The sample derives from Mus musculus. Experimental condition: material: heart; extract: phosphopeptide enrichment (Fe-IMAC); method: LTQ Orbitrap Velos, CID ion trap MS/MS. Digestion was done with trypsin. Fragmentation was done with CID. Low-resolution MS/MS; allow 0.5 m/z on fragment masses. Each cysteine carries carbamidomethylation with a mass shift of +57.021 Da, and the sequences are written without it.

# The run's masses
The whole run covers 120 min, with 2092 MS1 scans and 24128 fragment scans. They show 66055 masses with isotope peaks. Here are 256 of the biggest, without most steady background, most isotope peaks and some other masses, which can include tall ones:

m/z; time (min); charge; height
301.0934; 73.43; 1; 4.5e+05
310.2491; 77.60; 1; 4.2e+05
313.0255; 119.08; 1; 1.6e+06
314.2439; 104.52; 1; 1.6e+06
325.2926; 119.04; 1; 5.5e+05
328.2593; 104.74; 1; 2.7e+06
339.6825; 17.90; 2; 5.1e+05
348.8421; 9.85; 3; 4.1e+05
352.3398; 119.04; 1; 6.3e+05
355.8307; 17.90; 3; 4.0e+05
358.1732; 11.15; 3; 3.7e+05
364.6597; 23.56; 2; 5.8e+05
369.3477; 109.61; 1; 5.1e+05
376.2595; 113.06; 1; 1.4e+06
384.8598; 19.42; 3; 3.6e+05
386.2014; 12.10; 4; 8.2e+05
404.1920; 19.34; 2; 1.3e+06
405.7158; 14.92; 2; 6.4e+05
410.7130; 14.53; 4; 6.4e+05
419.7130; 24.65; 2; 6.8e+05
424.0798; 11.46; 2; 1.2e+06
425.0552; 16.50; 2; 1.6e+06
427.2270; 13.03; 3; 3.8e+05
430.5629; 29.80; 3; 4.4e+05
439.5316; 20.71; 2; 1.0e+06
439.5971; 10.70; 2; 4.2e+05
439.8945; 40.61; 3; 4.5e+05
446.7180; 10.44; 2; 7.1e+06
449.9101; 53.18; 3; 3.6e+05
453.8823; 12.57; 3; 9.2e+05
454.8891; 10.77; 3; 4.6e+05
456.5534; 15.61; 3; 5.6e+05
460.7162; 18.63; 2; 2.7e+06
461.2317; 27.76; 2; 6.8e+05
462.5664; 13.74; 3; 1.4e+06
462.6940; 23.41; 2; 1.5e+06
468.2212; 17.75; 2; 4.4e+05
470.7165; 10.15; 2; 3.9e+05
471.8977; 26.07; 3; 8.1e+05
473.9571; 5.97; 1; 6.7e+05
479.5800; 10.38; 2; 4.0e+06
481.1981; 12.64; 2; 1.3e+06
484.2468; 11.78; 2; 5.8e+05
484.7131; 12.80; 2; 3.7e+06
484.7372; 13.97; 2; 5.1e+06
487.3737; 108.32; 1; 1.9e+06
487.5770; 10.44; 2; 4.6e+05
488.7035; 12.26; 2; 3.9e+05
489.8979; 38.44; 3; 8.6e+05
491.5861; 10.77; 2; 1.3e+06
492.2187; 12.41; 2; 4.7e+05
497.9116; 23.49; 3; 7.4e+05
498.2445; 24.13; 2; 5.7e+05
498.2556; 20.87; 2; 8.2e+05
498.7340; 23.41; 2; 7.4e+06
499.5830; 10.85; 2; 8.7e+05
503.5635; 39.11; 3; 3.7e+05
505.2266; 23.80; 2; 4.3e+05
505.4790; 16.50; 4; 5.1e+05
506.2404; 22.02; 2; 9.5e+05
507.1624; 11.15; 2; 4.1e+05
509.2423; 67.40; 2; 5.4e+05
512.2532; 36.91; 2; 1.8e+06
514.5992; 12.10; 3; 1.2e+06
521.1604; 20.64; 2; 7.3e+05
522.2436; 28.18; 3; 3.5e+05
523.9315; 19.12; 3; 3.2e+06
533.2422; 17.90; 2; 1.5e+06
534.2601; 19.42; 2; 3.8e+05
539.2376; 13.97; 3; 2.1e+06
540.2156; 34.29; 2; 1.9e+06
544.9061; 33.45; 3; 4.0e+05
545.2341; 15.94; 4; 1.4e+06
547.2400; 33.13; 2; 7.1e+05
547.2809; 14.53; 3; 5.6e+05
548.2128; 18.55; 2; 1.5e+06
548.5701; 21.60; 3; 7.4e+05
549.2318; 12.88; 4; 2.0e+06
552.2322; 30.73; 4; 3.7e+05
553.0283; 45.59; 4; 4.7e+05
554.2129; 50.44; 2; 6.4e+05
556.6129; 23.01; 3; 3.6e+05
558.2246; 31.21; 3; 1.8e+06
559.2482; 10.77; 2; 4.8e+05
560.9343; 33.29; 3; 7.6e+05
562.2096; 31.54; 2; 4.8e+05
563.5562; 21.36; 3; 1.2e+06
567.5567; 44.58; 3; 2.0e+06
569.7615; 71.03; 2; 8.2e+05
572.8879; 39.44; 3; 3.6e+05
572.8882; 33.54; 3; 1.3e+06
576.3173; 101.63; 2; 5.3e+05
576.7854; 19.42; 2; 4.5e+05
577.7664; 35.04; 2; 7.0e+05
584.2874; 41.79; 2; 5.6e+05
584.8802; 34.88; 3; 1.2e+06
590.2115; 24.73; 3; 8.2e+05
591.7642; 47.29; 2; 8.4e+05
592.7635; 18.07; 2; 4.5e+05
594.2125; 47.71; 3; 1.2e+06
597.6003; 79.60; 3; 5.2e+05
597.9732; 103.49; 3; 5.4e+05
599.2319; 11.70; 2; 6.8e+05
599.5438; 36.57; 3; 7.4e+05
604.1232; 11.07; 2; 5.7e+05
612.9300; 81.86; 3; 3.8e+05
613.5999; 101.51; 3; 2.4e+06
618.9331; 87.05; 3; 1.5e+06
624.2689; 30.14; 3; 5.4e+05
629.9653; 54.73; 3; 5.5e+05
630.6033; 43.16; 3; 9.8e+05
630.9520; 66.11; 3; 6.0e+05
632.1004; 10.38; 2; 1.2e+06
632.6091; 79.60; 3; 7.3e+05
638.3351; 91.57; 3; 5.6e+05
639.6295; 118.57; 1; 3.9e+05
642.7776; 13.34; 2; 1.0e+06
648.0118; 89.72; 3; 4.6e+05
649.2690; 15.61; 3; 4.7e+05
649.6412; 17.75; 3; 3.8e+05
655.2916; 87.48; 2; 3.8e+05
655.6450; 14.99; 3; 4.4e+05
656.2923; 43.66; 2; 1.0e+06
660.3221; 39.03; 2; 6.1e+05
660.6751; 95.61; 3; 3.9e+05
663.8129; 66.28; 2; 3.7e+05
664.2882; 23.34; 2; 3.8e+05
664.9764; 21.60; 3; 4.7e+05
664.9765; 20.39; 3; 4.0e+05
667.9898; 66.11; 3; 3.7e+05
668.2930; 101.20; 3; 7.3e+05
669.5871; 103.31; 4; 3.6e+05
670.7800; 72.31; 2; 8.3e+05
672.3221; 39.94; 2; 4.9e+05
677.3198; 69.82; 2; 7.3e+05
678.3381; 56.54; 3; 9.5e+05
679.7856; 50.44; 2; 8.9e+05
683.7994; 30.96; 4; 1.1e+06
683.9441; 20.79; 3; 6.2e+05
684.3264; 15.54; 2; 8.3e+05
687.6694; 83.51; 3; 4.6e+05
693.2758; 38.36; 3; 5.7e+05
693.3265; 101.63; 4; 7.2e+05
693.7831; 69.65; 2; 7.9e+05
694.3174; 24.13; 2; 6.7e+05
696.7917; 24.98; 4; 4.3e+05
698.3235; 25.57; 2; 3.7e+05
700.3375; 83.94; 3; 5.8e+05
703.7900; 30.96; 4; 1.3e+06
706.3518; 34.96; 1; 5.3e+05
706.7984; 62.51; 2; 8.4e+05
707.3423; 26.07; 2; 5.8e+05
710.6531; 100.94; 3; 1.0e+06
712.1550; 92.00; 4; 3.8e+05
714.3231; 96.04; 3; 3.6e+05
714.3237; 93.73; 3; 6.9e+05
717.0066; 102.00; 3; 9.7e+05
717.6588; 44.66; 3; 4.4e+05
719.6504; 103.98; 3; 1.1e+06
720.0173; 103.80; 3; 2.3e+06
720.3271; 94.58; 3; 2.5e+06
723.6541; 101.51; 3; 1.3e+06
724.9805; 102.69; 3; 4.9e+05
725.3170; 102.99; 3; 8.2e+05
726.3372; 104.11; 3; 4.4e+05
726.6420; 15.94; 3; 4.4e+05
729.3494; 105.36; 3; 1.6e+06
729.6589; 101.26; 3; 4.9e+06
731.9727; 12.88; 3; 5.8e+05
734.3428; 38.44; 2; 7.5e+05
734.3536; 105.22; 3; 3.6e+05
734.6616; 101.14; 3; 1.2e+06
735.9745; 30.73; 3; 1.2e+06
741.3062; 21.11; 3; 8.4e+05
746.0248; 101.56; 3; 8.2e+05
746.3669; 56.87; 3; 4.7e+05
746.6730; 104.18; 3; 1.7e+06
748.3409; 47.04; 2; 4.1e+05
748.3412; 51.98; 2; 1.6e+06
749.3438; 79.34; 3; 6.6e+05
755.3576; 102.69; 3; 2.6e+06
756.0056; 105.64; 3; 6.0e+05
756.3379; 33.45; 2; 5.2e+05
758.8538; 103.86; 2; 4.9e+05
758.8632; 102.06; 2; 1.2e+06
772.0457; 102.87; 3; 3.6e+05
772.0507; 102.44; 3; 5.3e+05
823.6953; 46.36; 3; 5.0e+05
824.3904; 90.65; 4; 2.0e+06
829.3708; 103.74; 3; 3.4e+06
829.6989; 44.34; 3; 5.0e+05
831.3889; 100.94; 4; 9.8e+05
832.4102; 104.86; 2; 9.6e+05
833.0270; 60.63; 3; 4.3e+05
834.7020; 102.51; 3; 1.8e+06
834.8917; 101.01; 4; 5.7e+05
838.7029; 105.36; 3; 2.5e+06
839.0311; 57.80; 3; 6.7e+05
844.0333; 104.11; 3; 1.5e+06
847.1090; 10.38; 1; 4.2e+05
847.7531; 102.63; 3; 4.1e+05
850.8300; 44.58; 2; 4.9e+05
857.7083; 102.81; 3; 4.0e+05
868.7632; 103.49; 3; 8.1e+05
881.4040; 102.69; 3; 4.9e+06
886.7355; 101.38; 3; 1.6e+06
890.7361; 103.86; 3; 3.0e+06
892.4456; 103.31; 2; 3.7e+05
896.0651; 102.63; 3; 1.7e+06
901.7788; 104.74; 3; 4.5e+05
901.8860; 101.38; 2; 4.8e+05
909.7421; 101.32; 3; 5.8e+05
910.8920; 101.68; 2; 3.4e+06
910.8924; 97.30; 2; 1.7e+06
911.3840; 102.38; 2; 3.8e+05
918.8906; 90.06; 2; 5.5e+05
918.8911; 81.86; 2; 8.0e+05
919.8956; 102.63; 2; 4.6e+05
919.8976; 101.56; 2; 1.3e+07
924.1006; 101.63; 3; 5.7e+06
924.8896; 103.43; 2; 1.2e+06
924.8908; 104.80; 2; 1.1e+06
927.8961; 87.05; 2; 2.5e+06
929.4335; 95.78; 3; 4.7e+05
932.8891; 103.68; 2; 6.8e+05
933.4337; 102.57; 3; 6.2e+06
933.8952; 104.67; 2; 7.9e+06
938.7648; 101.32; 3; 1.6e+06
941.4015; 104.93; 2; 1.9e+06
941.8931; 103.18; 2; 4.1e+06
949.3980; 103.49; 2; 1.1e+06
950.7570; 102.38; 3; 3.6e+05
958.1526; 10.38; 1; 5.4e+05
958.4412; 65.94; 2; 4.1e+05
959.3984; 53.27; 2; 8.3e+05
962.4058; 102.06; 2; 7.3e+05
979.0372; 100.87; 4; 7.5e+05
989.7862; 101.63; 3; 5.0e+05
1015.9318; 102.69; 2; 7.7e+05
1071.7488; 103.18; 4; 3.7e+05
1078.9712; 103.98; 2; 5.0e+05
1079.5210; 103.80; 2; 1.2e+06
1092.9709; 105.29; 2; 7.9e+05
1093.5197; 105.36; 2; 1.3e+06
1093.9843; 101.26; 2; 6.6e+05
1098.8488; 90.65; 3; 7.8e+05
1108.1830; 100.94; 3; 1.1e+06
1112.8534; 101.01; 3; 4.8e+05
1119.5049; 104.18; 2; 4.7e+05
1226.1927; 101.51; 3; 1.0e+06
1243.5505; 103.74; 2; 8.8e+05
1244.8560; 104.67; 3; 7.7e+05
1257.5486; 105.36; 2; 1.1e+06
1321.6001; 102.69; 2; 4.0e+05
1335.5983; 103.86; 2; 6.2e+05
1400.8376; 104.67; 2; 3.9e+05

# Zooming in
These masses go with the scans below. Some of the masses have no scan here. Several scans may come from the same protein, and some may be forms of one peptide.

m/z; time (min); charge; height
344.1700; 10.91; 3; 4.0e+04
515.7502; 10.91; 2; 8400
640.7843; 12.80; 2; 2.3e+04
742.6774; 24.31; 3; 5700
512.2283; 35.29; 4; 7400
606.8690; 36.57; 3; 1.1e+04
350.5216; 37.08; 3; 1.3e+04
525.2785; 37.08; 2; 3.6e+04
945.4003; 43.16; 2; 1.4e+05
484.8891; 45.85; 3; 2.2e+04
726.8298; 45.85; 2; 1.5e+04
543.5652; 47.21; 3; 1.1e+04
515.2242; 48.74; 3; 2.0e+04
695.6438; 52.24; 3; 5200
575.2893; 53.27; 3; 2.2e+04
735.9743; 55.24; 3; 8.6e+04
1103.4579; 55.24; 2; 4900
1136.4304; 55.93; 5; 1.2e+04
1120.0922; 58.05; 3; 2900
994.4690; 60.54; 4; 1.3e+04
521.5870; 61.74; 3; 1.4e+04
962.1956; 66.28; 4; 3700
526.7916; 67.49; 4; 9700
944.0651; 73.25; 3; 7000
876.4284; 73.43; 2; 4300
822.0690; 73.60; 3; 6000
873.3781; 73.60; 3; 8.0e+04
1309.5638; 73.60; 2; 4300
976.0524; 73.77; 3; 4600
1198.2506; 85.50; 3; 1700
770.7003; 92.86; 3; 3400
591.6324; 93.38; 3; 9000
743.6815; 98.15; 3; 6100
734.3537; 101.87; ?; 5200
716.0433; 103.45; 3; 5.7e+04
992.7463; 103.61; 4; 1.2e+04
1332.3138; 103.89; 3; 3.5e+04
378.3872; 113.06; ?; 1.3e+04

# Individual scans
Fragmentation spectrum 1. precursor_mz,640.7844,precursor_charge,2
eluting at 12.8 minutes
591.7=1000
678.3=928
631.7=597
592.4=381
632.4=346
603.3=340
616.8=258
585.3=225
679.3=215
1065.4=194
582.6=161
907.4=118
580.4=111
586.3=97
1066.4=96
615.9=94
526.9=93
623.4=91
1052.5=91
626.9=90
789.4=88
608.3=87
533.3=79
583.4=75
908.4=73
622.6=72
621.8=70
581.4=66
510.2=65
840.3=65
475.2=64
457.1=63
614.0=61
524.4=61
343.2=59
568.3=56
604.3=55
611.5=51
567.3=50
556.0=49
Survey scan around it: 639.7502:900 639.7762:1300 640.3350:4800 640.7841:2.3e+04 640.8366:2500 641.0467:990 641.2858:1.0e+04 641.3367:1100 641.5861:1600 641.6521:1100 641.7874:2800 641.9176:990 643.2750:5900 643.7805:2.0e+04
ID: SQSATQPAS[Phospho]PAR
How sure: almost certain, 99%
Fragment ions:
343.2,y3
457.1,b5-H2O
475.2,b5
510.2,y4
524.4,y10-H2O++
533.3,y10++
580.4,y6-H3PO4
585.3,b6-H2O
591.7,p-H3PO4++
603.3,b6
604.3,b6 iso1
631.7,p-H2O++
678.3,y6
679.3,y6 iso1
789.4,y7-NH3
840.3,b9-H3PO4
907.4,y8
908.4,y8 iso1
1065.4,y10
1066.4,y10 iso1

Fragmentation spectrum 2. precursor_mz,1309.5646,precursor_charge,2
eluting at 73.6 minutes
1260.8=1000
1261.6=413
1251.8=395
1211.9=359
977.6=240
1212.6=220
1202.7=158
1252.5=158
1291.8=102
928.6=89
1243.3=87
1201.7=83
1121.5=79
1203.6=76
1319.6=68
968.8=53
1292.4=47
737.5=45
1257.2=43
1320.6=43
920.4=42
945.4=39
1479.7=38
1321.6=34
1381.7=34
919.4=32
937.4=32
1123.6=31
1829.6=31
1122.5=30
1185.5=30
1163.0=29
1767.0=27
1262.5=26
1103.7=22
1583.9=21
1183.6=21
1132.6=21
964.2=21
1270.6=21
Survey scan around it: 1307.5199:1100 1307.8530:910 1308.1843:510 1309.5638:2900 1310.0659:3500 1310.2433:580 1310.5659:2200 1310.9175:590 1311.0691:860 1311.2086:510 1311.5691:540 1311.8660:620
ID: [Gln->pyro-Glu]-QSLGES[Phospho]PRTLS[Phospho]PTPSAEGYQDVR
How sure: less likely, 35%
Runners-up: [Gln->pyro-Glu]-QSLGES[Phospho]PRTLSPTPS[Phospho]AEGYQDVR, less likely, 15%; [Gln->pyro-Glu]-QSLGESPRTLSPT[Phospho]PS[Phospho]AEGYQDVR, less likely, 10%; [Gln->pyro-Glu]-QS[Phospho]LGESPRTLS[Phospho]PTPSAEGYQDVR, less likely, 10%
Fragment ions, taking the likeliest candidate:
737.5,y6
919.4,y8-H2O
928.6,y17-H3PO4++
937.4,y8
977.6,y17++
1121.5,y10
1122.5,y10 iso1
1132.6,b10
1201.7,b11-H3PO4 or y21-H2O++
1260.8,p-H3PO4++
1319.6,y12
1320.6,y12 iso1
1479.7,b13-H2O
1583.9,b15-H3PO4

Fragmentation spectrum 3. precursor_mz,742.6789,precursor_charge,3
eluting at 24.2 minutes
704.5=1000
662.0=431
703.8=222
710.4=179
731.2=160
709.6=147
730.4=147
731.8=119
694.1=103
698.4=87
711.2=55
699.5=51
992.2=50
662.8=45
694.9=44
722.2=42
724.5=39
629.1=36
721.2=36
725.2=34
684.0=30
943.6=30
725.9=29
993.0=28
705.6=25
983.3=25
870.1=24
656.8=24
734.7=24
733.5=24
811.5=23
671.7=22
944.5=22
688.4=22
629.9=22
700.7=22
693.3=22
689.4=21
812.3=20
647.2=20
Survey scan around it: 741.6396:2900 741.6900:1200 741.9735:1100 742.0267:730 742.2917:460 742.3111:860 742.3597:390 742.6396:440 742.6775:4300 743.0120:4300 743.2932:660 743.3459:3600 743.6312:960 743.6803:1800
ID: ENPPS[Phospho]PHSNSSGKQPLSGTPK
How sure: about even, 50%
Fragment ions:
662.0,y19+++ or b19+++
710.4,p-H3PO4+++

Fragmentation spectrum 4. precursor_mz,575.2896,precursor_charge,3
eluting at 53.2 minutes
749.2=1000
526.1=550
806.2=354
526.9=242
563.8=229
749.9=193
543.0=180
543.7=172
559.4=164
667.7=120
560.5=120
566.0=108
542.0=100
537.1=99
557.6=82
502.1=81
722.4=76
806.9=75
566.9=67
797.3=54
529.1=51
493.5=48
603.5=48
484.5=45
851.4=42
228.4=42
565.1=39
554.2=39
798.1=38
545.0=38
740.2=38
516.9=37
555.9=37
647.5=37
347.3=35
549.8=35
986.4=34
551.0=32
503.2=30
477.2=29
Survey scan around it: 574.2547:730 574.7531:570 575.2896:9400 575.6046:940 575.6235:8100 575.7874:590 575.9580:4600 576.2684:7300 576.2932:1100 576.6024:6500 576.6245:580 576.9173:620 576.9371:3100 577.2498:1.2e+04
ID: LNYKPQEEYPDLSK
How sure: almost certain, 99%
Fragment ions:
347.3,y3
502.1,b8++
559.4,y5
603.5,y10++
667.7,y11++
722.4,y6
749.2,y12++
806.2,y13++
851.4,y7

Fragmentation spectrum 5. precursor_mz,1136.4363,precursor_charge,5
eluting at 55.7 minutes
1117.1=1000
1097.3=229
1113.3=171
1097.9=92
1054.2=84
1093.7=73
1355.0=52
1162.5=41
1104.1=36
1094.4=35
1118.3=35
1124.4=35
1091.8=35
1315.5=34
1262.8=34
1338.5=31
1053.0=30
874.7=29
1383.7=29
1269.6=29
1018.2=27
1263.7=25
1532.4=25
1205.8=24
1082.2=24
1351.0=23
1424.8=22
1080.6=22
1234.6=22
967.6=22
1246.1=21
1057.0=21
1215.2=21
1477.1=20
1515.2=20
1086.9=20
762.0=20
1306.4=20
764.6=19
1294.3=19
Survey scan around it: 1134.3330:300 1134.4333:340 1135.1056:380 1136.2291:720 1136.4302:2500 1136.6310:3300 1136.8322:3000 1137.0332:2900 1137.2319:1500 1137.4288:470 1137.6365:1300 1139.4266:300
ID: none found

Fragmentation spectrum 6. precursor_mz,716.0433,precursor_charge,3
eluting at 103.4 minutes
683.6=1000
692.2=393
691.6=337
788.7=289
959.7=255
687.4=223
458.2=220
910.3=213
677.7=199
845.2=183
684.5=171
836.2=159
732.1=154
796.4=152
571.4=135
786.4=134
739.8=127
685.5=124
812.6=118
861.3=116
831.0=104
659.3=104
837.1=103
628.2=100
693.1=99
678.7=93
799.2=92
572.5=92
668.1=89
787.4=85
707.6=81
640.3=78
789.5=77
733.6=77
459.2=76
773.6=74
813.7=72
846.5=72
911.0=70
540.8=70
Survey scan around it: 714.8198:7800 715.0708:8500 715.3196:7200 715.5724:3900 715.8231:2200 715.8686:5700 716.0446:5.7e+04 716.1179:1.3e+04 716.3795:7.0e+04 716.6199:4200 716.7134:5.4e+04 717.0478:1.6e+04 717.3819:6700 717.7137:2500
ID: LDVFTRPAS[Phospho]PGLQLLPWR
How sure: almost certain, 98%
Fragment ions:
458.2,y3
459.2,y3 iso1
571.4,y4
640.3,y16+++
668.1,b12++
683.6,p-H3PO4+++
732.1,b13++
739.8,b14-H3PO4++
786.4,y13++
788.7,b14++
812.6,y6
813.7,y6 iso1
845.2,b15++
910.3,y15++
911.0,y16-H3PO4++
959.7,y16++

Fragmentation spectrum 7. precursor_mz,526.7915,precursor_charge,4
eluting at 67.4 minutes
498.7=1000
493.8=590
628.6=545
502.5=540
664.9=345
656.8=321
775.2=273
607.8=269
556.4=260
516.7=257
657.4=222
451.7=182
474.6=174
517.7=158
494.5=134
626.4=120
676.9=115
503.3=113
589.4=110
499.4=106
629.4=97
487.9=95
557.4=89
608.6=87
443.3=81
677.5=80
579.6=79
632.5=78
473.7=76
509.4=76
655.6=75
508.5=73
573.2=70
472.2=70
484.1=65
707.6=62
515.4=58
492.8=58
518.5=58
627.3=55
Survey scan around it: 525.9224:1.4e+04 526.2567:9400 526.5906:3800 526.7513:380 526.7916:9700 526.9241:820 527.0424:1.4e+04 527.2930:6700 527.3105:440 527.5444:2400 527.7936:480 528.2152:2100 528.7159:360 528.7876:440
ID: IPEPSS[Phospho]PIKEPPPVLAKPK
How sure: about even, 45%
Runners-up: IPEPS[Phospho]SPIKEPPPVLAKPK, less likely, 15%
Fragment ions, taking the likeliest candidate:
443.3,y4
473.7,y9++
502.5,p-H3PO4++++
515.4,b9++
556.4,y5
557.4,y5 iso1
628.6,b11++
655.6,y6
707.6,y13++
775.2,b14++

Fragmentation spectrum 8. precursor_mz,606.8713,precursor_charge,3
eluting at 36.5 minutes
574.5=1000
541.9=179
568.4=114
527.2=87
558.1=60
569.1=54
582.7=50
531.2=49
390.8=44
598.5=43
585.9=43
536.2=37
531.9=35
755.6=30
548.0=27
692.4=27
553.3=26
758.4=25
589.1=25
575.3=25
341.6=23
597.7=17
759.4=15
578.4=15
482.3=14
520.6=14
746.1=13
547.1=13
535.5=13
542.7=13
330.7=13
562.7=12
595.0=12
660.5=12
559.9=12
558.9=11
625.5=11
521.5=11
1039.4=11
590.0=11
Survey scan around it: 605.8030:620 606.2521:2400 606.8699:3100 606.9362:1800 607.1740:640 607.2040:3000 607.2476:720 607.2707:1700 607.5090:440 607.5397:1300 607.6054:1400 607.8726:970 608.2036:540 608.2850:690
ID: no peptide assigned

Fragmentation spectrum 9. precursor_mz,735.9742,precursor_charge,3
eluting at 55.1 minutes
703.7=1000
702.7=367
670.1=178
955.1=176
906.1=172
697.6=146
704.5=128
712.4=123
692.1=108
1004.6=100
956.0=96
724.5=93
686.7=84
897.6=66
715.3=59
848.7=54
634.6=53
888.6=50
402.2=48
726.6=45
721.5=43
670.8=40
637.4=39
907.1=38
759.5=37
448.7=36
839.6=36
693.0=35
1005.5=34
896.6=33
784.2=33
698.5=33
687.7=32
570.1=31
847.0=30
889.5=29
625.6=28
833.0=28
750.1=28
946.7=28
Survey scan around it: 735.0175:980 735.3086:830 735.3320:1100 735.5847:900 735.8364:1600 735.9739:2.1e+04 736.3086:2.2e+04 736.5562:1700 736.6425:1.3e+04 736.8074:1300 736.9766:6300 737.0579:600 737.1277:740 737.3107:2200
ID: TPVDES[Phospho]DDEIEHDEIPTGK
How sure: almost certain, 98%
Fragment ions:
402.2,y4
570.1,y10++
670.1,y17+++
692.1,y12++
703.7,p-H3PO4+++
724.5,b12++
759.5,y7
833.0,y14++
896.6,y8
897.6,y15++
906.1,y16-H3PO4++
955.1,y16++
1004.6,y17++

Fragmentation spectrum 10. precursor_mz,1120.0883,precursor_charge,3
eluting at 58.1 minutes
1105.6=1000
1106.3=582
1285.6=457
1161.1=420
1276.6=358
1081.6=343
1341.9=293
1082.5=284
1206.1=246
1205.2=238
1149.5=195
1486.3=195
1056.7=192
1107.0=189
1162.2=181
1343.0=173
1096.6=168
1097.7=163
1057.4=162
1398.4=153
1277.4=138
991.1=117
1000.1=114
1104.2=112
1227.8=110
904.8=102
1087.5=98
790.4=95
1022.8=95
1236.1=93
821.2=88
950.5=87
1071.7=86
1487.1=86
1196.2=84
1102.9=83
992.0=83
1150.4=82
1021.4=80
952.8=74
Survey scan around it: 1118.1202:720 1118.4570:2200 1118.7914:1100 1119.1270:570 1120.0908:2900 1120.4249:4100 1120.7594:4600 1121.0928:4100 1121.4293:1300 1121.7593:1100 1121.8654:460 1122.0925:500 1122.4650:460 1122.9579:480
ID: DCLCQLCAQPMSSSPKEASCSS[Phospho]NCAGCGR
How sure: less likely, 25%
Runners-up: DCLCQLCAQPMSSSPKEASCS[Phospho]SNCAGCGR, less likely, 20%; DCLCQLCAQPMSSS[Phospho]PKEASCSSNCAGCGR, less likely, 20%; DCLCQLCAQPMSSSPKEAS[Phospho]CSSNCAGCGR, less likely, 15%
Fragment ions, taking the likeliest candidate:
790.4,b6
950.5,b7 or y9-H3PO4
1021.4,b8
1056.7,y20-H3PO4++ or y19++
1087.5,p-H3PO4+++
1105.6,y20++
1149.5,b9
1150.4,b9 iso1
1205.2,y22++
1236.1,y23-H3PO4++
1341.9,y24++

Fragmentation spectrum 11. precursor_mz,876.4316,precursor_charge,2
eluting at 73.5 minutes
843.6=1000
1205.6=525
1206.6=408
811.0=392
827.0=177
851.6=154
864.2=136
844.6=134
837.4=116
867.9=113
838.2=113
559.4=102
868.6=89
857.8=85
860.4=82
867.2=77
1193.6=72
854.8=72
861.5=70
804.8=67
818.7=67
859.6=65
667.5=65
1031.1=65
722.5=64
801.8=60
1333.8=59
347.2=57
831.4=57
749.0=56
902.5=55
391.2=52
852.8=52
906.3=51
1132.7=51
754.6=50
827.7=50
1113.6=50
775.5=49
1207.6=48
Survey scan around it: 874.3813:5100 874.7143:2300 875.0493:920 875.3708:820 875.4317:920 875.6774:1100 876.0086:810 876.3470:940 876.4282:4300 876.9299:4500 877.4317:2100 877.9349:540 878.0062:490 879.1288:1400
Compared with scan 4, the neutral mass is about 28.00 Da heavier. Recurring here: scan 4's y3, y5, y6, y7, y11++ and y12++.
ID: [Formyl]-LNYKPQEEYPDLSK
How sure: more likely than not, 80%
Fragment ions:
347.2,y3
391.2,a3
559.4,y5
667.5,y11++
722.5,y6
749.0,y12++
754.6,b6-H2O
851.6,y7
852.8,y7 iso1
1193.6,b9
1205.6,y10
1206.6,y10 iso1
1333.8,y11

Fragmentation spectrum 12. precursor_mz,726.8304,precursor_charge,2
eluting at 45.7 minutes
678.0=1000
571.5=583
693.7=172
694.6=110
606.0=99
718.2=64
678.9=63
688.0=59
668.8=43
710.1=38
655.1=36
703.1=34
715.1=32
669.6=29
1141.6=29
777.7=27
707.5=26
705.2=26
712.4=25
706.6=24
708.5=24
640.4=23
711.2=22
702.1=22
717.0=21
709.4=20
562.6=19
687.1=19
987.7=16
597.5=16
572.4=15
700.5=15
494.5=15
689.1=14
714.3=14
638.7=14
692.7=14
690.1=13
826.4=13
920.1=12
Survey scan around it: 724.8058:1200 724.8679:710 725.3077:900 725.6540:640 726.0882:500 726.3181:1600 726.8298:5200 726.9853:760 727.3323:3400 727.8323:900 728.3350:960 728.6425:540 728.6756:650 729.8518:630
ID: SGS[Phospho]PGPLHSVSGYK
How sure: highly likely, 85%
Runners-up: S[Phospho]GSPGPLHSVSGYK, less likely, 5%
Fragment ions, taking the likeliest candidate:
571.5,y11++
606.0,y12-H3PO4++
640.4,y6
655.1,y12++
678.0,p-H3PO4++
1141.6,y11

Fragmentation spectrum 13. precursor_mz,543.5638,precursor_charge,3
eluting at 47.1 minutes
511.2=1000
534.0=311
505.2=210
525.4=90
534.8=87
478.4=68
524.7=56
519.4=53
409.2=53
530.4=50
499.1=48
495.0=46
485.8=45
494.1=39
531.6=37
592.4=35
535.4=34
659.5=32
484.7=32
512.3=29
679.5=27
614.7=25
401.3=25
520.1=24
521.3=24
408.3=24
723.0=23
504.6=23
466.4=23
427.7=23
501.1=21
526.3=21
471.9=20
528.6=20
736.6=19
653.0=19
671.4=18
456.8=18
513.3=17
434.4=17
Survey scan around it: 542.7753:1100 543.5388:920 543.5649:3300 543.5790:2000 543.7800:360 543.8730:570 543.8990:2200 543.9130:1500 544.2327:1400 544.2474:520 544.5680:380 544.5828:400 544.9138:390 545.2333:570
ID: S[Phospho]SGREEDEEELLR
How sure: more likely than not, 65%
Runners-up: SS[Phospho]GREEDEEELLR, less likely, 25%
Fragment ions, taking the likeliest candidate:
401.3,y3
511.2,p-H3PO4+++
530.4,y4

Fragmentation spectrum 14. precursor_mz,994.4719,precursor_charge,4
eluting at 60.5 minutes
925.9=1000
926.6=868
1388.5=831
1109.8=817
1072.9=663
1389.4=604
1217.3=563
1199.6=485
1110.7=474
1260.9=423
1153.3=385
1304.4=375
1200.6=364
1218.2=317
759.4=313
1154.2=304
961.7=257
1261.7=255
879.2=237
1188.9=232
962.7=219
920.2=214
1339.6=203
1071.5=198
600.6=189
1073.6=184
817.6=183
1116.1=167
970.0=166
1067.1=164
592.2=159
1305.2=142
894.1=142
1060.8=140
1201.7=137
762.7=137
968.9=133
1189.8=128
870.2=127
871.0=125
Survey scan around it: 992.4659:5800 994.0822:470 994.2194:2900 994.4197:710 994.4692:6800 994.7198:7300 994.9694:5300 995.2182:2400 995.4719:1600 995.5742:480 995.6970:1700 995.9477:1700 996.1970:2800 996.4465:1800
ID: KANSTQEPSQQPASSGASPLSASEGPES[Phospho]PGSSRPSVAGLR via the M+1 peak
How sure: about even, 60%
Runners-up: KANSTQEPSQQPASSGASPLSAS[Phospho]EGPESPGSSRPSVAGLR via the M+1 peak, less likely, 15%; KANSTQEPSQQPASSGASPLS[Phospho]ASEGPESPGSSRPSVAGLR via the M+1 peak, less likely, 10%
Fragment ions, taking the likeliest candidate:
600.6,b11++
759.4,b7
817.6,y16++
870.2,y27+++ or b18-H2O++
879.2,b18++
925.9,y29+++ or y18++
970.0,p-H3PO4++++
1060.8,y22-H3PO4++ or y21++
1071.5,b10
1072.9,y33+++
1109.8,y22++
1153.3,y23++
1188.9,y24++
1199.6,b11 or b25++
1217.3,y25++
1260.9,y26++
1304.4,y27++
1388.5,y29++

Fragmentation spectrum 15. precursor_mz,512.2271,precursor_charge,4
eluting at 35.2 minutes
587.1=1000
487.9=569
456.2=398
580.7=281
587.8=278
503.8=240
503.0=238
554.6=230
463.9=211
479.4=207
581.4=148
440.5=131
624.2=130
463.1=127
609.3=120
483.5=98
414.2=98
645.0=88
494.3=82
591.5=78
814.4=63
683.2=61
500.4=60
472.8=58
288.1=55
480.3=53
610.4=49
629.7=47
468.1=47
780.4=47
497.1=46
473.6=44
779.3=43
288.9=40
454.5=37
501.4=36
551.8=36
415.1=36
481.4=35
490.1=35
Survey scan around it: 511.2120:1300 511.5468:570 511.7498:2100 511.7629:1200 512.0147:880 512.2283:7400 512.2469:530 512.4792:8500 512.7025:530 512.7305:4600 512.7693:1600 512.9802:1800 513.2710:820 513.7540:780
ID: TGEPDEEEGTFRSS[Phospho]IRR
How sure: about even, 40%
Runners-up: TGEPDEEEGTFRS[Phospho]SIRR, about even, 40%; TGEPDEEEGT[Phospho]FRSSIRR, less likely, 10%
Fragment ions, taking the likeliest candidate:
288.1,b3
463.9,b9-H2O++
472.8,b9++
487.9,p-H3PO4++++
500.4,b5
503.0,y8-H3PO4++
551.8,y8++
554.6,y14-H3PO4+++ or y13+++
580.7,y9++
587.1,y14+++
587.8,b11-H2O++
645.0,y10++

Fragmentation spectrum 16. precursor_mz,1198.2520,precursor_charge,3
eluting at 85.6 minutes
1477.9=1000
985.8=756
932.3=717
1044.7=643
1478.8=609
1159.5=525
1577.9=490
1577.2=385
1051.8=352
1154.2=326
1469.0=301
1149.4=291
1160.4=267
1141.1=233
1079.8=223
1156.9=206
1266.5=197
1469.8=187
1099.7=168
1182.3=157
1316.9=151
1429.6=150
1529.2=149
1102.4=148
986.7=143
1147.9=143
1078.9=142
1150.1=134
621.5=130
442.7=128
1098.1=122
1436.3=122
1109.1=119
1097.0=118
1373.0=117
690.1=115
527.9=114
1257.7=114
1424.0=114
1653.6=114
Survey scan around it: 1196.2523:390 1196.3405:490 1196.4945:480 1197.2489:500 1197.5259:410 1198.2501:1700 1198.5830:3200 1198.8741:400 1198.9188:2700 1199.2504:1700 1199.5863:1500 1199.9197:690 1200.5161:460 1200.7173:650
ID: TAST[Phospho]PTPPQTGGSLEPQPNGESPQVAVIIRPDDR
How sure: about even, 45%
Runners-up: TAS[Phospho]TPTPPQTGGSLEPQPNGESPQVAVIIRPDDR, less likely, 20%; T[Phospho]ASTPTPPQTGGSLEPQPNGESPQVAVIIRPDDR, less likely, 15%; TASTPT[Phospho]PPQTGGSLEPQPNGESPQVAVIIRPDDR, less likely, 5%
Fragment ions, taking the likeliest candidate:
442.7,y7++
527.9,y9++
690.1,y12++
932.3,y17++
985.8,y28+++
1044.7,y19++
1051.8,y30+++
1102.4,b11-NH3
1109.1,y20++
1141.1,y32+++
1156.9,b23++ or y21-H2O++
1159.5,b12-NH3
1160.4,b12-NH3 iso1
1266.5,y24++
1316.9,y25++
1429.6,y27++
1477.9,y28++
1577.2,y30++
1577.9,y14-NH3

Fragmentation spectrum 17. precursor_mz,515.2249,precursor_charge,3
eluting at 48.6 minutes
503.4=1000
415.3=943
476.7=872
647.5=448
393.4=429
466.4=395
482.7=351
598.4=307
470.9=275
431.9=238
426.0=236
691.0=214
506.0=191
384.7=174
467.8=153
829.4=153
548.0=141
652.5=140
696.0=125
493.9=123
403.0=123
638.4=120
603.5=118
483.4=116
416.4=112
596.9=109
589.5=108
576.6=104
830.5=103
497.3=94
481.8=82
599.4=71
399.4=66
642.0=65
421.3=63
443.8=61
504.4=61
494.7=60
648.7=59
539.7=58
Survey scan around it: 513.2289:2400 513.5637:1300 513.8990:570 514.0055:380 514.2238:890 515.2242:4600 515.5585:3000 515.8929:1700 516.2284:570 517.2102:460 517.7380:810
ID: YSTS[Phospho]PVPEHFGSR
How sure: almost certain, 98%
Fragment ions:
399.4,y11-H3PO4+++
415.3,y7++
421.3,b4-H3PO4
466.4,y4
482.7,p-H3PO4+++
539.7,b9++
548.0,y10-H3PO4++
596.9,y10++
598.4,y11-H3PO4++ or b5-H2O
603.5,y5
647.5,y11++
691.0,y12++
829.4,y7
830.5,y7 iso1

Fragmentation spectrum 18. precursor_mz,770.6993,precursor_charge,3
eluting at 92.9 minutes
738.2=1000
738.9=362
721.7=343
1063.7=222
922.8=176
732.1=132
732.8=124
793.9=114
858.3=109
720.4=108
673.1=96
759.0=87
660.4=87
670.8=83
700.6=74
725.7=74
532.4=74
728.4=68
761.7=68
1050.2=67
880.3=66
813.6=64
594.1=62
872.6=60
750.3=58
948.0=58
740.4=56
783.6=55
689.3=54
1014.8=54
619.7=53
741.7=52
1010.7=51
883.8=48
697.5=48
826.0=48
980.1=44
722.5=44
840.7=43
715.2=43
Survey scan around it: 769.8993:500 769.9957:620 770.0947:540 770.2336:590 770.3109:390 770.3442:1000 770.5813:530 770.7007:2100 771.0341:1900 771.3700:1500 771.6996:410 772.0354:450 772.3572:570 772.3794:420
ID: IAS[Phospho]DEEIQGTKDAVIQDLER
How sure: almost certain, 98%
Fragment ions:
532.4,y4
594.1,y10++
660.4,y5
670.8,b13-H3PO4++
673.1,y12++
738.2,p-H3PO4+++
740.4,b7-H3PO4
793.9,y14++
826.0,b15++
858.3,y15++
872.6,y7
922.8,y16++
980.1,y17++
1014.8,y18-H3PO4++
1050.2,y19-H3PO4++
1063.7,y18++

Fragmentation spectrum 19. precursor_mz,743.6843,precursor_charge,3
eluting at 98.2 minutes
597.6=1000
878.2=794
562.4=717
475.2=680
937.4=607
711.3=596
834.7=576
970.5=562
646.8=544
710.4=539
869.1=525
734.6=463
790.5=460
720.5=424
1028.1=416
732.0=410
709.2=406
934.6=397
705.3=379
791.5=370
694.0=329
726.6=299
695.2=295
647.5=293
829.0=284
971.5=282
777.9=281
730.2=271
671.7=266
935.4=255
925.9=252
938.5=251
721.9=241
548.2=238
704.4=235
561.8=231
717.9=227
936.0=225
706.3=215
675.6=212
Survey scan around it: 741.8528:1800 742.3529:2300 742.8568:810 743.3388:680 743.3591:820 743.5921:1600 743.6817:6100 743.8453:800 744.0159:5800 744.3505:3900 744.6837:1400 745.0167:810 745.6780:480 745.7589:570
ID: RGTGGVDT[Phospho]AAVGAVFDISNADR
How sure: about even, 50%
Runners-up: RGT[Phospho]GGVDTAAVGAVFDISNADR, about even, 50%
Fragment ions, taking the likeliest candidate:
475.2,y4
561.8,b12++
562.4,y5
597.6,b13++
646.8,b14++
671.7,b15-H3PO4++
675.6,y6
711.3,p-H3PO4+++
720.5,b15++
777.9,b16++
790.5,y7
829.0,b18-H3PO4++
834.7,b17++
878.2,b18++
937.4,y8
938.5,y8 iso1
970.5,b20++
1028.1,b21++

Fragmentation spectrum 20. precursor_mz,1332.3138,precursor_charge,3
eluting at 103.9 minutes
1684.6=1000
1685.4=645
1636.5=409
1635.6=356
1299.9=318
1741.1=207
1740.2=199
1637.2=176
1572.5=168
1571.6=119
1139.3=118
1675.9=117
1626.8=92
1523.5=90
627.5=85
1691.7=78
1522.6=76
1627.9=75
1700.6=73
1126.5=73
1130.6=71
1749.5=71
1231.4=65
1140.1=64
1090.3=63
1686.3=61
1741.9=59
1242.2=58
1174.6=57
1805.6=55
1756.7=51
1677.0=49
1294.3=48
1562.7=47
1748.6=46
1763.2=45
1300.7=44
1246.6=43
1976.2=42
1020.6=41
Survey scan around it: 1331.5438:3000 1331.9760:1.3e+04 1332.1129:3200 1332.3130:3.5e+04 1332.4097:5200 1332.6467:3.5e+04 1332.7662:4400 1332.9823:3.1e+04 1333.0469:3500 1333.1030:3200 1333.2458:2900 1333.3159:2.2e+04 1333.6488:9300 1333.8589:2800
ID: SPAELEPEPELEVLLAPVEEAGDADEGTVTRPLS[Phospho]PTR via the M+1 peak
How sure: more likely than not, 65%
Runners-up: SPAELEPEPELEVLLAPVEEAGDADEGTVTRPLSPT[Phospho]R via the M+1 peak, less likely, 10%; SPAELEPEPELEVLLAPVEEAGDADEGTVT[Phospho]RPLSPTR via the M+1 peak, less likely, 10%; SPAELEPEPELEVLLAPVEEAGDADEGT[Phospho]VTRPLSPTR via the M+1 peak, less likely, 5%
Fragment ions, taking the likeliest candidate:
627.5,b6
1139.3,y21++
1231.4,y23++
1246.6,y11-H2O
1571.6,y29++
1626.8,y30-H2O++
1635.6,y30++
1684.6,y31++
1740.2,y32-H2O++ or y32-NH3++
1756.7,y33-H3PO4++
1805.6,y33++

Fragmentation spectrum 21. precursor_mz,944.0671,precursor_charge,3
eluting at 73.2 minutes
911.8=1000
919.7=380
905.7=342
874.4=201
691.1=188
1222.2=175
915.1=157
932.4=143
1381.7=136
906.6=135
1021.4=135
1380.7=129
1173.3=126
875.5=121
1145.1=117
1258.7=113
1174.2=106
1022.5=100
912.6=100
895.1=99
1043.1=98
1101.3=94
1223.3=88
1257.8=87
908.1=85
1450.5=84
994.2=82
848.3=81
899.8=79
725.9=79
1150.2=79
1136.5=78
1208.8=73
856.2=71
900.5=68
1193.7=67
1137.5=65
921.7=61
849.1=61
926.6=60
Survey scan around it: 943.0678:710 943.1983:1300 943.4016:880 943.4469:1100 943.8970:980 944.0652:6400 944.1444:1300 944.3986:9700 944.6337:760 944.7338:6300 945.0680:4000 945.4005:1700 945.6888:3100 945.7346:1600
ID: MGQAGSTISNS[Phospho]HAQPFDFPDDSQNAK
How sure: about even, 40%
Runners-up: MGQAGSTIS[Phospho]NSHAQPFDFPDDSQNAK, about even, 40%; MGQAGST[Phospho]ISNSHAQPFDFPDDSQNAK, less likely, 5%
Fragment ions, taking the likeliest candidate:
848.3,b16++
874.4,y8
875.5,y8 iso1
900.5,y25+++
905.7,b17++
911.8,p-H3PO4+++
994.2,y18-H3PO4++
1021.4,y9
1022.5,y9 iso1
1043.1,y18++
1101.3,y20-H3PO4++
1136.5,y10
1137.5,y10 iso1
1150.2,y20++
1173.3,y22-H3PO4++
1193.7,y21++
1208.8,y23-H3PO4++
1222.2,y22++
1257.8,y23++
1380.7,y12
1381.7,y12 iso1
1450.5,b14

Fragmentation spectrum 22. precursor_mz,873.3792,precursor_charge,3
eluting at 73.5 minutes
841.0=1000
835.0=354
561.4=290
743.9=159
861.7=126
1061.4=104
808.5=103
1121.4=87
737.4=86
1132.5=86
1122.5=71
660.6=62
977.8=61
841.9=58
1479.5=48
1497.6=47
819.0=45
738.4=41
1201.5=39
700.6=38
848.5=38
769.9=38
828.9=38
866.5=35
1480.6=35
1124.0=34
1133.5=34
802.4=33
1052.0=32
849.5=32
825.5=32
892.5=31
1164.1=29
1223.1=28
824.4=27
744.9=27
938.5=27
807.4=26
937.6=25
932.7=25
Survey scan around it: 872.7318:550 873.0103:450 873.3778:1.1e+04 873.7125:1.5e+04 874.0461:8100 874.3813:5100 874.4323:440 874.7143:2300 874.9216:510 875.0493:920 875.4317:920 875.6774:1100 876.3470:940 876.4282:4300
ID: [Gln->pyro-Glu]-QSLGES[Phospho]PRTLS[Phospho]PTPSAEGYQDVR
How sure: about even, 60%
Runners-up: [Gln->pyro-Glu]-QS[Phospho]LGESPRTLS[Phospho]PTPSAEGYQDVR, less likely, 20%
Fragment ions, taking the likeliest candidate:
561.4,y10++
660.6,y12++
700.6,b13-H3PO4++
737.4,y6
738.4,y6 iso1
743.9,y13++
841.0,p-H3PO4+++
848.5,y7-H2O
866.5,y7
892.5,b17-H3PO4++
937.6,y8
977.8,y17++
1061.4,y18++
1121.4,y10
1122.5,y10 iso1
1124.0,b21-H3PO4++
1132.5,b10
1133.5,b10 iso1
1164.1,b21-H2O++
1497.6,b13

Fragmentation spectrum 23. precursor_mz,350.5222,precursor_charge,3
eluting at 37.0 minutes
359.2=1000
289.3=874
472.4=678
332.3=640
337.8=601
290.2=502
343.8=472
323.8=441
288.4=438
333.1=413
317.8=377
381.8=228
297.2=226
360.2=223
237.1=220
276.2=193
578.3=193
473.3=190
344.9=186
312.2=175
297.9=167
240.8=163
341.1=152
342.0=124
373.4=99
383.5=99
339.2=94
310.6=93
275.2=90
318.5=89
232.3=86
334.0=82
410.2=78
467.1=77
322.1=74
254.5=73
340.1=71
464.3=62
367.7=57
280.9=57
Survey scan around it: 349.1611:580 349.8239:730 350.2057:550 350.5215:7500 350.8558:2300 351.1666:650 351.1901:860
ID: GKS[Phospho]PQLALR
How sure: almost certain, 98%
Fragment ions:
237.1,y4++
240.8,b5-H3PO4++
288.4,y2
297.2,b6-H3PO4++
317.8,p-H3PO4+++
359.2,y3
360.2,y3 iso1
381.8,b7++
472.4,y4
473.3,y4 iso1
578.3,b5

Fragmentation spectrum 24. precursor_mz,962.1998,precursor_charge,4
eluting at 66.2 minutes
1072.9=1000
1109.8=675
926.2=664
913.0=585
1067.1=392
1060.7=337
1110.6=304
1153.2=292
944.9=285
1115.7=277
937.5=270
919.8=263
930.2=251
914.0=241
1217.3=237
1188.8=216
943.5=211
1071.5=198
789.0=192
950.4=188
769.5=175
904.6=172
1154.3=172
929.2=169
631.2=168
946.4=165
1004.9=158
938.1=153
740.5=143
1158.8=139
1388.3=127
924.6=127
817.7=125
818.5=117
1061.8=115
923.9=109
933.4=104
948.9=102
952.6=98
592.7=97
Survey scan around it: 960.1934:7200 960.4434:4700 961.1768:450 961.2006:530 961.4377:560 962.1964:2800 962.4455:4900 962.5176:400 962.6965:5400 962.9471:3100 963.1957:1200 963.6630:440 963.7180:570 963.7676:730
ID: ANSTQEPSQQPASSGASPLSASEGPES[Phospho]PGSSRPSVAGLR
How sure: highly likely, 85%
Fragment ions:
631.2,b6
789.0,y15++
817.7,y16++
924.6,y9-H2O
926.2,y29+++
938.1,p-H3PO4++++
943.5,b9
1004.9,y20++
1060.7,y22-H3PO4++ or y21++
1071.5,b10
1072.9,y33+++
1109.8,y22++
1115.7,y34+++
1153.2,y23++
1188.8,y24++
1217.3,y25++
1388.3,y29++

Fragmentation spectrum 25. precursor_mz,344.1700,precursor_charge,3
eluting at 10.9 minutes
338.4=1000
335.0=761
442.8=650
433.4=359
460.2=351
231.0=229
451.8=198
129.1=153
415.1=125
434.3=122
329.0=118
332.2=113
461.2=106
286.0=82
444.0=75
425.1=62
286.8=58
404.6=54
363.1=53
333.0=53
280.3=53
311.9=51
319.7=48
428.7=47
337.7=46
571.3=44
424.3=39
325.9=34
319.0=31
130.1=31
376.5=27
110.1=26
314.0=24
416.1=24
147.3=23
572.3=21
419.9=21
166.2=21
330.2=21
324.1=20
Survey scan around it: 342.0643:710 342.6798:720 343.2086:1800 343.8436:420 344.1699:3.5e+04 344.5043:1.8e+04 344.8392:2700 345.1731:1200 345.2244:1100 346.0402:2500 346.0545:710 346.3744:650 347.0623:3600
ID: [Formyl]-HGGYKPTDK
How sure: highly likely, 90%
Fragment ions:
110.1,H immonium
129.1,y1-H2O
166.2,b1
231.0,y4++
335.0,b6++
338.4,p-H2O+++
363.1,y3
404.6,y7++
433.4,y8++
442.8,b8++
460.2,y4
461.2,y4 iso1

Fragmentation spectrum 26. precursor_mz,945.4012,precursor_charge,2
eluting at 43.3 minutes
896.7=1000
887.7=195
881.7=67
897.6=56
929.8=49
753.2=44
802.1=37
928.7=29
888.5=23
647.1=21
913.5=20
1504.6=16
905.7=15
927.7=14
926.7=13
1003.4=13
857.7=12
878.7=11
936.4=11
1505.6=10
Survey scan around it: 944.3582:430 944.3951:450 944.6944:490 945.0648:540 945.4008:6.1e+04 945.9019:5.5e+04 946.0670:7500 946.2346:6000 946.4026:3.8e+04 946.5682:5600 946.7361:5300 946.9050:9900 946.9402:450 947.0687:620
ID: TGEPDEEEGTFRS[Phospho]SIR
How sure: less likely, 35%
Runners-up: TGEPDEEEGTFRSS[Phospho]IR, less likely, 35%; TGEPDEEEGT[Phospho]FRSSIR, less likely, 20%
Fragment ions, taking the likeliest candidate:
647.1,y11-H3PO4++
887.7,b8
896.7,p-H3PO4++

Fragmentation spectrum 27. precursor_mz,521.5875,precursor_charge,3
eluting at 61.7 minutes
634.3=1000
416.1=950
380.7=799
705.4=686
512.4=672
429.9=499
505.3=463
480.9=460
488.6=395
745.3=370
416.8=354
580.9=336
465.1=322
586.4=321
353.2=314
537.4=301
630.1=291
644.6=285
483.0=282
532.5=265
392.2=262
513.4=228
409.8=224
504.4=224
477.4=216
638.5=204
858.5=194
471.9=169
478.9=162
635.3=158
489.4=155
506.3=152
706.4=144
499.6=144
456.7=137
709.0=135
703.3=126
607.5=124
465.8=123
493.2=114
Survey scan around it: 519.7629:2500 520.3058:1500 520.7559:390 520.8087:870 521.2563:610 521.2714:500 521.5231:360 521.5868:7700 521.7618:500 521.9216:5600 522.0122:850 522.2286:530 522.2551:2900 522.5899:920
ID: KTGS[Phospho]YGALAEISASK
How sure: more likely than not, 70%
Runners-up: KT[Phospho]GSYGALAEISASK, less likely, 30%
Fragment ions, taking the likeliest candidate:
353.2,y7++
380.7,b8-H3PO4++
392.2,y4
409.8,y8++
416.1,b9-H3PO4++
429.9,b8++
480.9,b10-H3PO4++
488.6,p-H3PO4+++
505.3,y5
506.3,y5 iso1
537.4,b11-H3PO4++
580.9,b12-H3PO4++
586.4,b11++
634.3,y6
635.3,y6 iso1
705.4,y7
706.4,y7 iso1
709.0,b14++ or y14-H2O++
745.3,b7
858.5,b8

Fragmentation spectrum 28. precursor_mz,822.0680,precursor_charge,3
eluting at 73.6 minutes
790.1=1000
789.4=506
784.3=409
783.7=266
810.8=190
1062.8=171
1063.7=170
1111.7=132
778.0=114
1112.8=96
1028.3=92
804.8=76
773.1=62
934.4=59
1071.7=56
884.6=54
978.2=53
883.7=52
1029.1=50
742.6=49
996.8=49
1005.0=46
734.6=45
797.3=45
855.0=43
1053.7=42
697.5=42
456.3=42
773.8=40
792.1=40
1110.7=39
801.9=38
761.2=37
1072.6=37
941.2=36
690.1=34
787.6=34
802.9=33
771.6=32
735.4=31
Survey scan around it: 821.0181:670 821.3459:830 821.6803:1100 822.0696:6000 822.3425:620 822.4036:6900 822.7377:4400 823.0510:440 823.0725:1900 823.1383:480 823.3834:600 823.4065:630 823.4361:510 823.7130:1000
ID: NKS[Phospho]TSSAMGGSHQDLSVIQPIVK
How sure: about even, 40%
Runners-up: NKSTS[Phospho]SAMGGSHQDLSVIQPIVK, less likely, 25%; NKSTSS[Phospho]AMGGSHQDLSVIQPIVK, less likely, 15%; NKST[Phospho]SSAMGGSHQDLSVIQPIVK, less likely, 15%
Fragment ions, taking the likeliest candidate:
456.3,y4
697.5,y6
742.6,b15-H3PO4++
761.2,y14++
784.3,y22+++
855.0,y16++
883.7,y8
884.6,b17++
941.2,b18++
996.8,y9
1028.3,y20++
1053.7,b20++
1062.8,y21-H3PO4++
1111.7,y10 or y21++

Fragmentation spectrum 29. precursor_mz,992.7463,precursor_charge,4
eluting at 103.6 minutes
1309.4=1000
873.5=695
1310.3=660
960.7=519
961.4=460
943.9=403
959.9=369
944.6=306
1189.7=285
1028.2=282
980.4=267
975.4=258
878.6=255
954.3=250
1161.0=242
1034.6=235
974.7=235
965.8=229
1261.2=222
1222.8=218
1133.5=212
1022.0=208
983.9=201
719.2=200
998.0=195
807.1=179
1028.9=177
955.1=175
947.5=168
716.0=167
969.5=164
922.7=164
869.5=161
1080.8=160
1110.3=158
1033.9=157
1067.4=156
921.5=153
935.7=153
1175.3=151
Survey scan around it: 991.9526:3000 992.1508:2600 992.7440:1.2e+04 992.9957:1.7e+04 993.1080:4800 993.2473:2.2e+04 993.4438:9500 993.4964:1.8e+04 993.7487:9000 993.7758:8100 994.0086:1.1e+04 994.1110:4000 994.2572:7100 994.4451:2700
ID: PSKLCSPLPGQGPAPYVFM[Oxidation]CPQNLPSSPAPGPPPGVPR
How sure: less likely, 10%
Runners-up: [Gln->pyro-Glu]-QFIAAQNLGPASGLPTPTSSPSSSSLPS[Phospho]PLSPTPRPFGR, less likely, 10%; [Gln->pyro-Glu]-QFIAAQNLGPASGLPTPTSS[Phospho]PSSSSLPSPLSPTPRPFGR, less likely, 10%; [Gln->pyro-Glu]-QFIAAQNLGPASGLPTPTSSPSSSSLPSPLS[Phospho]PTPRPFGR, less likely, 5%
Fragment ions, taking the likeliest candidate:
873.5,y9
944.6,y10
980.4,b9
1110.3,y21++
1222.8,b12

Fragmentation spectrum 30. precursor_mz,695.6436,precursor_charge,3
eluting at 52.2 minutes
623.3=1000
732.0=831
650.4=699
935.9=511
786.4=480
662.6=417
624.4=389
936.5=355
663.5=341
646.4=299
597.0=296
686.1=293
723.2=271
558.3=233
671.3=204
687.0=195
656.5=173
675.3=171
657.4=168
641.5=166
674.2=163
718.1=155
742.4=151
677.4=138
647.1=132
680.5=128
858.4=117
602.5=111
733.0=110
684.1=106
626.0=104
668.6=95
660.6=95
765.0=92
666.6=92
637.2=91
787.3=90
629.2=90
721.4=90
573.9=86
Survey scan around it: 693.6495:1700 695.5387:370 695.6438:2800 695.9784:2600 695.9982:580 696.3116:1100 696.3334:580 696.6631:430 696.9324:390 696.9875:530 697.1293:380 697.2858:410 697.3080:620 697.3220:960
ID: KGESGVPEEDTGLYPSS[Phospho]PR
How sure: about even, 60%
Runners-up: KGESGVPEEDTGLYPS[Phospho]SPR, less likely, 30%
Fragment ions, taking the likeliest candidate:
558.3,b6
623.3,y5
624.4,y5 iso1
650.4,b13++
732.0,b14++
786.4,y6
787.3,y6 iso1
858.4,y8-H3PO4 or b17-H3PO4++

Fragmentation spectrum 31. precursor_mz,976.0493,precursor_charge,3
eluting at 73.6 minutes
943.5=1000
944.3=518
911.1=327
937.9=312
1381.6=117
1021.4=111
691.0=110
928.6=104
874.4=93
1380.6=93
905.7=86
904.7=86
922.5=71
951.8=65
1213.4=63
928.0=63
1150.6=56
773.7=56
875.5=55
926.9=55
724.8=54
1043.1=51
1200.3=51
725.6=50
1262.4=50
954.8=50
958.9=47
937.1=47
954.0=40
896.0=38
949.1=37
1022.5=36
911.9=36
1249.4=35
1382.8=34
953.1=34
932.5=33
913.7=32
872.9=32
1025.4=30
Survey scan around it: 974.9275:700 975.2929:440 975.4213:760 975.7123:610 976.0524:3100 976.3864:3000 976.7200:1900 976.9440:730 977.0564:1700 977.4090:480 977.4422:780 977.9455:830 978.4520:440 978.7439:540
ID: M[Oxidation]GQAGS[Phospho]TIS[Phospho]NSHAQPFDFPDDSQNAK
How sure: about even, 40%
Runners-up: M[Oxidation]GQAGS[Phospho]TISNS[Phospho]HAQPFDFPDDSQNAK, less likely, 10%; M[Oxidation]GQAGST[Phospho]IS[Phospho]NSHAQPFDFPDDSQNAK, less likely, 10%; M[Oxidation]GQAGS[Phospho]T[Phospho]ISNSHAQPFDFPDDSQNAK, less likely, 10%
Fragment ions, taking the likeliest candidate:
691.0,y12++
724.8,b14-H3PO4++
874.4,y8
875.5,y8 iso1
896.0,b16++
904.7,b17-H3PO4++
943.5,p-H3PO4+++
944.3,b17-H2O++
1021.4,y9
1022.5,y9 iso1
1025.4,b10-H3PO4
1043.1,y18++
1380.6,y12

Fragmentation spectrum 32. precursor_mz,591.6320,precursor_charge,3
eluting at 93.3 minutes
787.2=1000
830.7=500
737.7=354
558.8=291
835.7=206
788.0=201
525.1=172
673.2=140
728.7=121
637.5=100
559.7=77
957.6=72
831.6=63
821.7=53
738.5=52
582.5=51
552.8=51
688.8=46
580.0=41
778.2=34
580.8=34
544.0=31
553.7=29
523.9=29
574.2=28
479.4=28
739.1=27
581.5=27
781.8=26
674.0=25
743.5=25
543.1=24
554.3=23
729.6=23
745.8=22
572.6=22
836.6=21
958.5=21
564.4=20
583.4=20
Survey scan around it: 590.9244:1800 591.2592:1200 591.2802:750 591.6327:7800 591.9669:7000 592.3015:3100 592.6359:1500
ID: LSVEALNS[Phospho]LTGEFKGK
How sure: more likely than not, 65%
Runners-up: LSVEALNSLT[Phospho]GEFKGK, less likely, 30%
Fragment ions, taking the likeliest candidate:
479.4,y4
523.9,y9++
525.1,y14+++
580.8,y10++
637.5,y11++
673.2,y12++
728.7,y13-H2O++ or y13-NH3++
737.7,y13++
787.2,y14++
830.7,y15++

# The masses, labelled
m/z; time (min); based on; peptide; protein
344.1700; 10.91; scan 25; [Formyl]-HGGYKPTDK; Ckm
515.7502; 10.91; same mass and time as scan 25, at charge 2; [Formyl]-HGGYKPTDK; Ckm
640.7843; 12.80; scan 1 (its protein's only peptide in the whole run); SQSATQPAS[Phospho]PAR; Alkbh3 (rests on one peptide)
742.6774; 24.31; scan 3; ENPPS[Phospho]PHSNSSGKQPLSGTPK (only a guess); Sfr1, if the peptide is right
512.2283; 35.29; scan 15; TGEPDEEEGTFRSS[Phospho]IRR (site uncertain); Fxyd1
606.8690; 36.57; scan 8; not assigned; -
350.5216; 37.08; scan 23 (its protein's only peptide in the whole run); GKS[Phospho]PQLALR; Ubxn6 (rests on one peptide)
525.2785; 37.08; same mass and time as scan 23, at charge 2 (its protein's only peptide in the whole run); GKS[Phospho]PQLALR; Ubxn6 (rests on one peptide)
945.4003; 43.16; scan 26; TGEPDEEEGTFRS[Phospho]SIR (site uncertain); Fxyd1
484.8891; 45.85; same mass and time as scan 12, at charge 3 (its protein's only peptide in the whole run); SGS[Phospho]PGPLHSVSGYK (site uncertain); Rbm20 (rests on one peptide)
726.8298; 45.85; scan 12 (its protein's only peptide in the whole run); SGS[Phospho]PGPLHSVSGYK (site uncertain); Rbm20 (rests on one peptide)
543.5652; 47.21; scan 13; S[Phospho]SGREEDEEELLR (site uncertain); Ablim1
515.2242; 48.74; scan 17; YSTS[Phospho]PVPEHFGSR; Ppp1r13l
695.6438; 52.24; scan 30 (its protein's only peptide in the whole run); KGESGVPEEDTGLYPSS[Phospho]PR (site uncertain); Lysmd1 (rests on one peptide)
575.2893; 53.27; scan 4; LNYKPQEEYPDLSK; Ckm
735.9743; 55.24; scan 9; TPVDES[Phospho]DDEIEHDEIPTGK; Mypn
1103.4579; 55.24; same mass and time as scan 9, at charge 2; TPVDES[Phospho]DDEIEHDEIPTGK; Mypn
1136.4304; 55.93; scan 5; not assigned; -
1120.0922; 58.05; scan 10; DCLCQLCAQPMSSSPKEASCSS[Phospho]NCAGCGR (only a guess); Ablim1, if the peptide is right
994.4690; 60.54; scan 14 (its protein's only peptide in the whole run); KANSTQEPSQQPASSGASPLSASEGPES[Phospho]PGSSRPSVAGLR via the M+1 peak (site uncertain); Pdlim5 (rests on one peptide)
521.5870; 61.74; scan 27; KTGS[Phospho]YGALAEISASK (site uncertain); Ppp1r12a
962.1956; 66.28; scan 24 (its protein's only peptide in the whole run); ANSTQEPSQQPASSGASPLSASEGPES[Phospho]PGSSRPSVAGLR; Pdlim5 (rests on one peptide)
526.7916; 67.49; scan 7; IPEPSS[Phospho]PIKEPPPVLAKPK (only a guess); Mypn, if the peptide is right
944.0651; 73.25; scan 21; MGQAGSTISNS[Phospho]HAQPFDFPDDSQNAK (site uncertain); Gja1
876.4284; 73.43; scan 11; [Formyl]-LNYKPQEEYPDLSK (uncertain); Ckm, if the peptide is right
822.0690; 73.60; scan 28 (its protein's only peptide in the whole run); NKS[Phospho]TSSAMGGSHQDLSVIQPIVK (site uncertain); Rab3ip (rests on one peptide)
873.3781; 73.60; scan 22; [Gln->pyro-Glu]-QSLGES[Phospho]PRTLS[Phospho]PTPSAEGYQDVR (uncertain); Ablim1, if the peptide is right
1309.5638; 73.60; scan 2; [Gln->pyro-Glu]-QSLGES[Phospho]PRTLS[Phospho]PTPSAEGYQDVR (only a guess); Ablim1, if the peptide is right
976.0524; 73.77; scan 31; M[Oxidation]GQAGS[Phospho]TIS[Phospho]NSHAQPFDFPDDSQNAK (only a guess); Gja1, if the peptide is right
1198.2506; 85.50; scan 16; TAST[Phospho]PTPPQTGGSLEPQPNGESPQVAVIIRPDDR (site uncertain); Eif4g1
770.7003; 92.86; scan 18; IAS[Phospho]DEEIQGTKDAVIQDLER; Palld
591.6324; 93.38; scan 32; LSVEALNS[Phospho]LTGEFKGK (site uncertain); Ckm
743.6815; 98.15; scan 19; RGTGGVDT[Phospho]AAVGAVFDISNADR (site uncertain); Ckm
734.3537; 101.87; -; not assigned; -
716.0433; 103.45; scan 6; LDVFTRPAS[Phospho]PGLQLLPWR; Ppp1r13l
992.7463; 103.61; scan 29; PSKLCSPLPGQGPAPYVFM[Oxidation]CPQNLPSSPAPGPPPGVPR (only a guess); -
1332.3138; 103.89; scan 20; SPAELEPEPELEVLLAPVEEAGDADEGTVTRPLS[Phospho]PTR via the M+1 peak (site uncertain); Ppp1r13l
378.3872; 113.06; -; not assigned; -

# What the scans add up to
- Scans 4, 19, 25 and 32: 4 peptides of Creatine kinase M-type (Ckm, P07310). These scans cover residues 12-25, 97-105, 157-172 and 320-341 of its 381 residues. Scan 11 may belong here too.
- Scans 6, 17 and 20: 3 peptides of RelA-associated inhibitor (Ppp1r13l, Q5I1X5). These scans cover residues 70-82, 271-288 and 452-488 of its 824 residues.
- Scans 14 and 24: 2 peptides of PDZ and LIM domain protein 5 (Pdlim5, Q8CI51). These scans cover residues 305-344 of its 591 residues.
- Scans 15 and 26: 2 peptides of Phospholemman (Fxyd1, Q9Z239). These scans cover residues 70-86 of its 92 residues.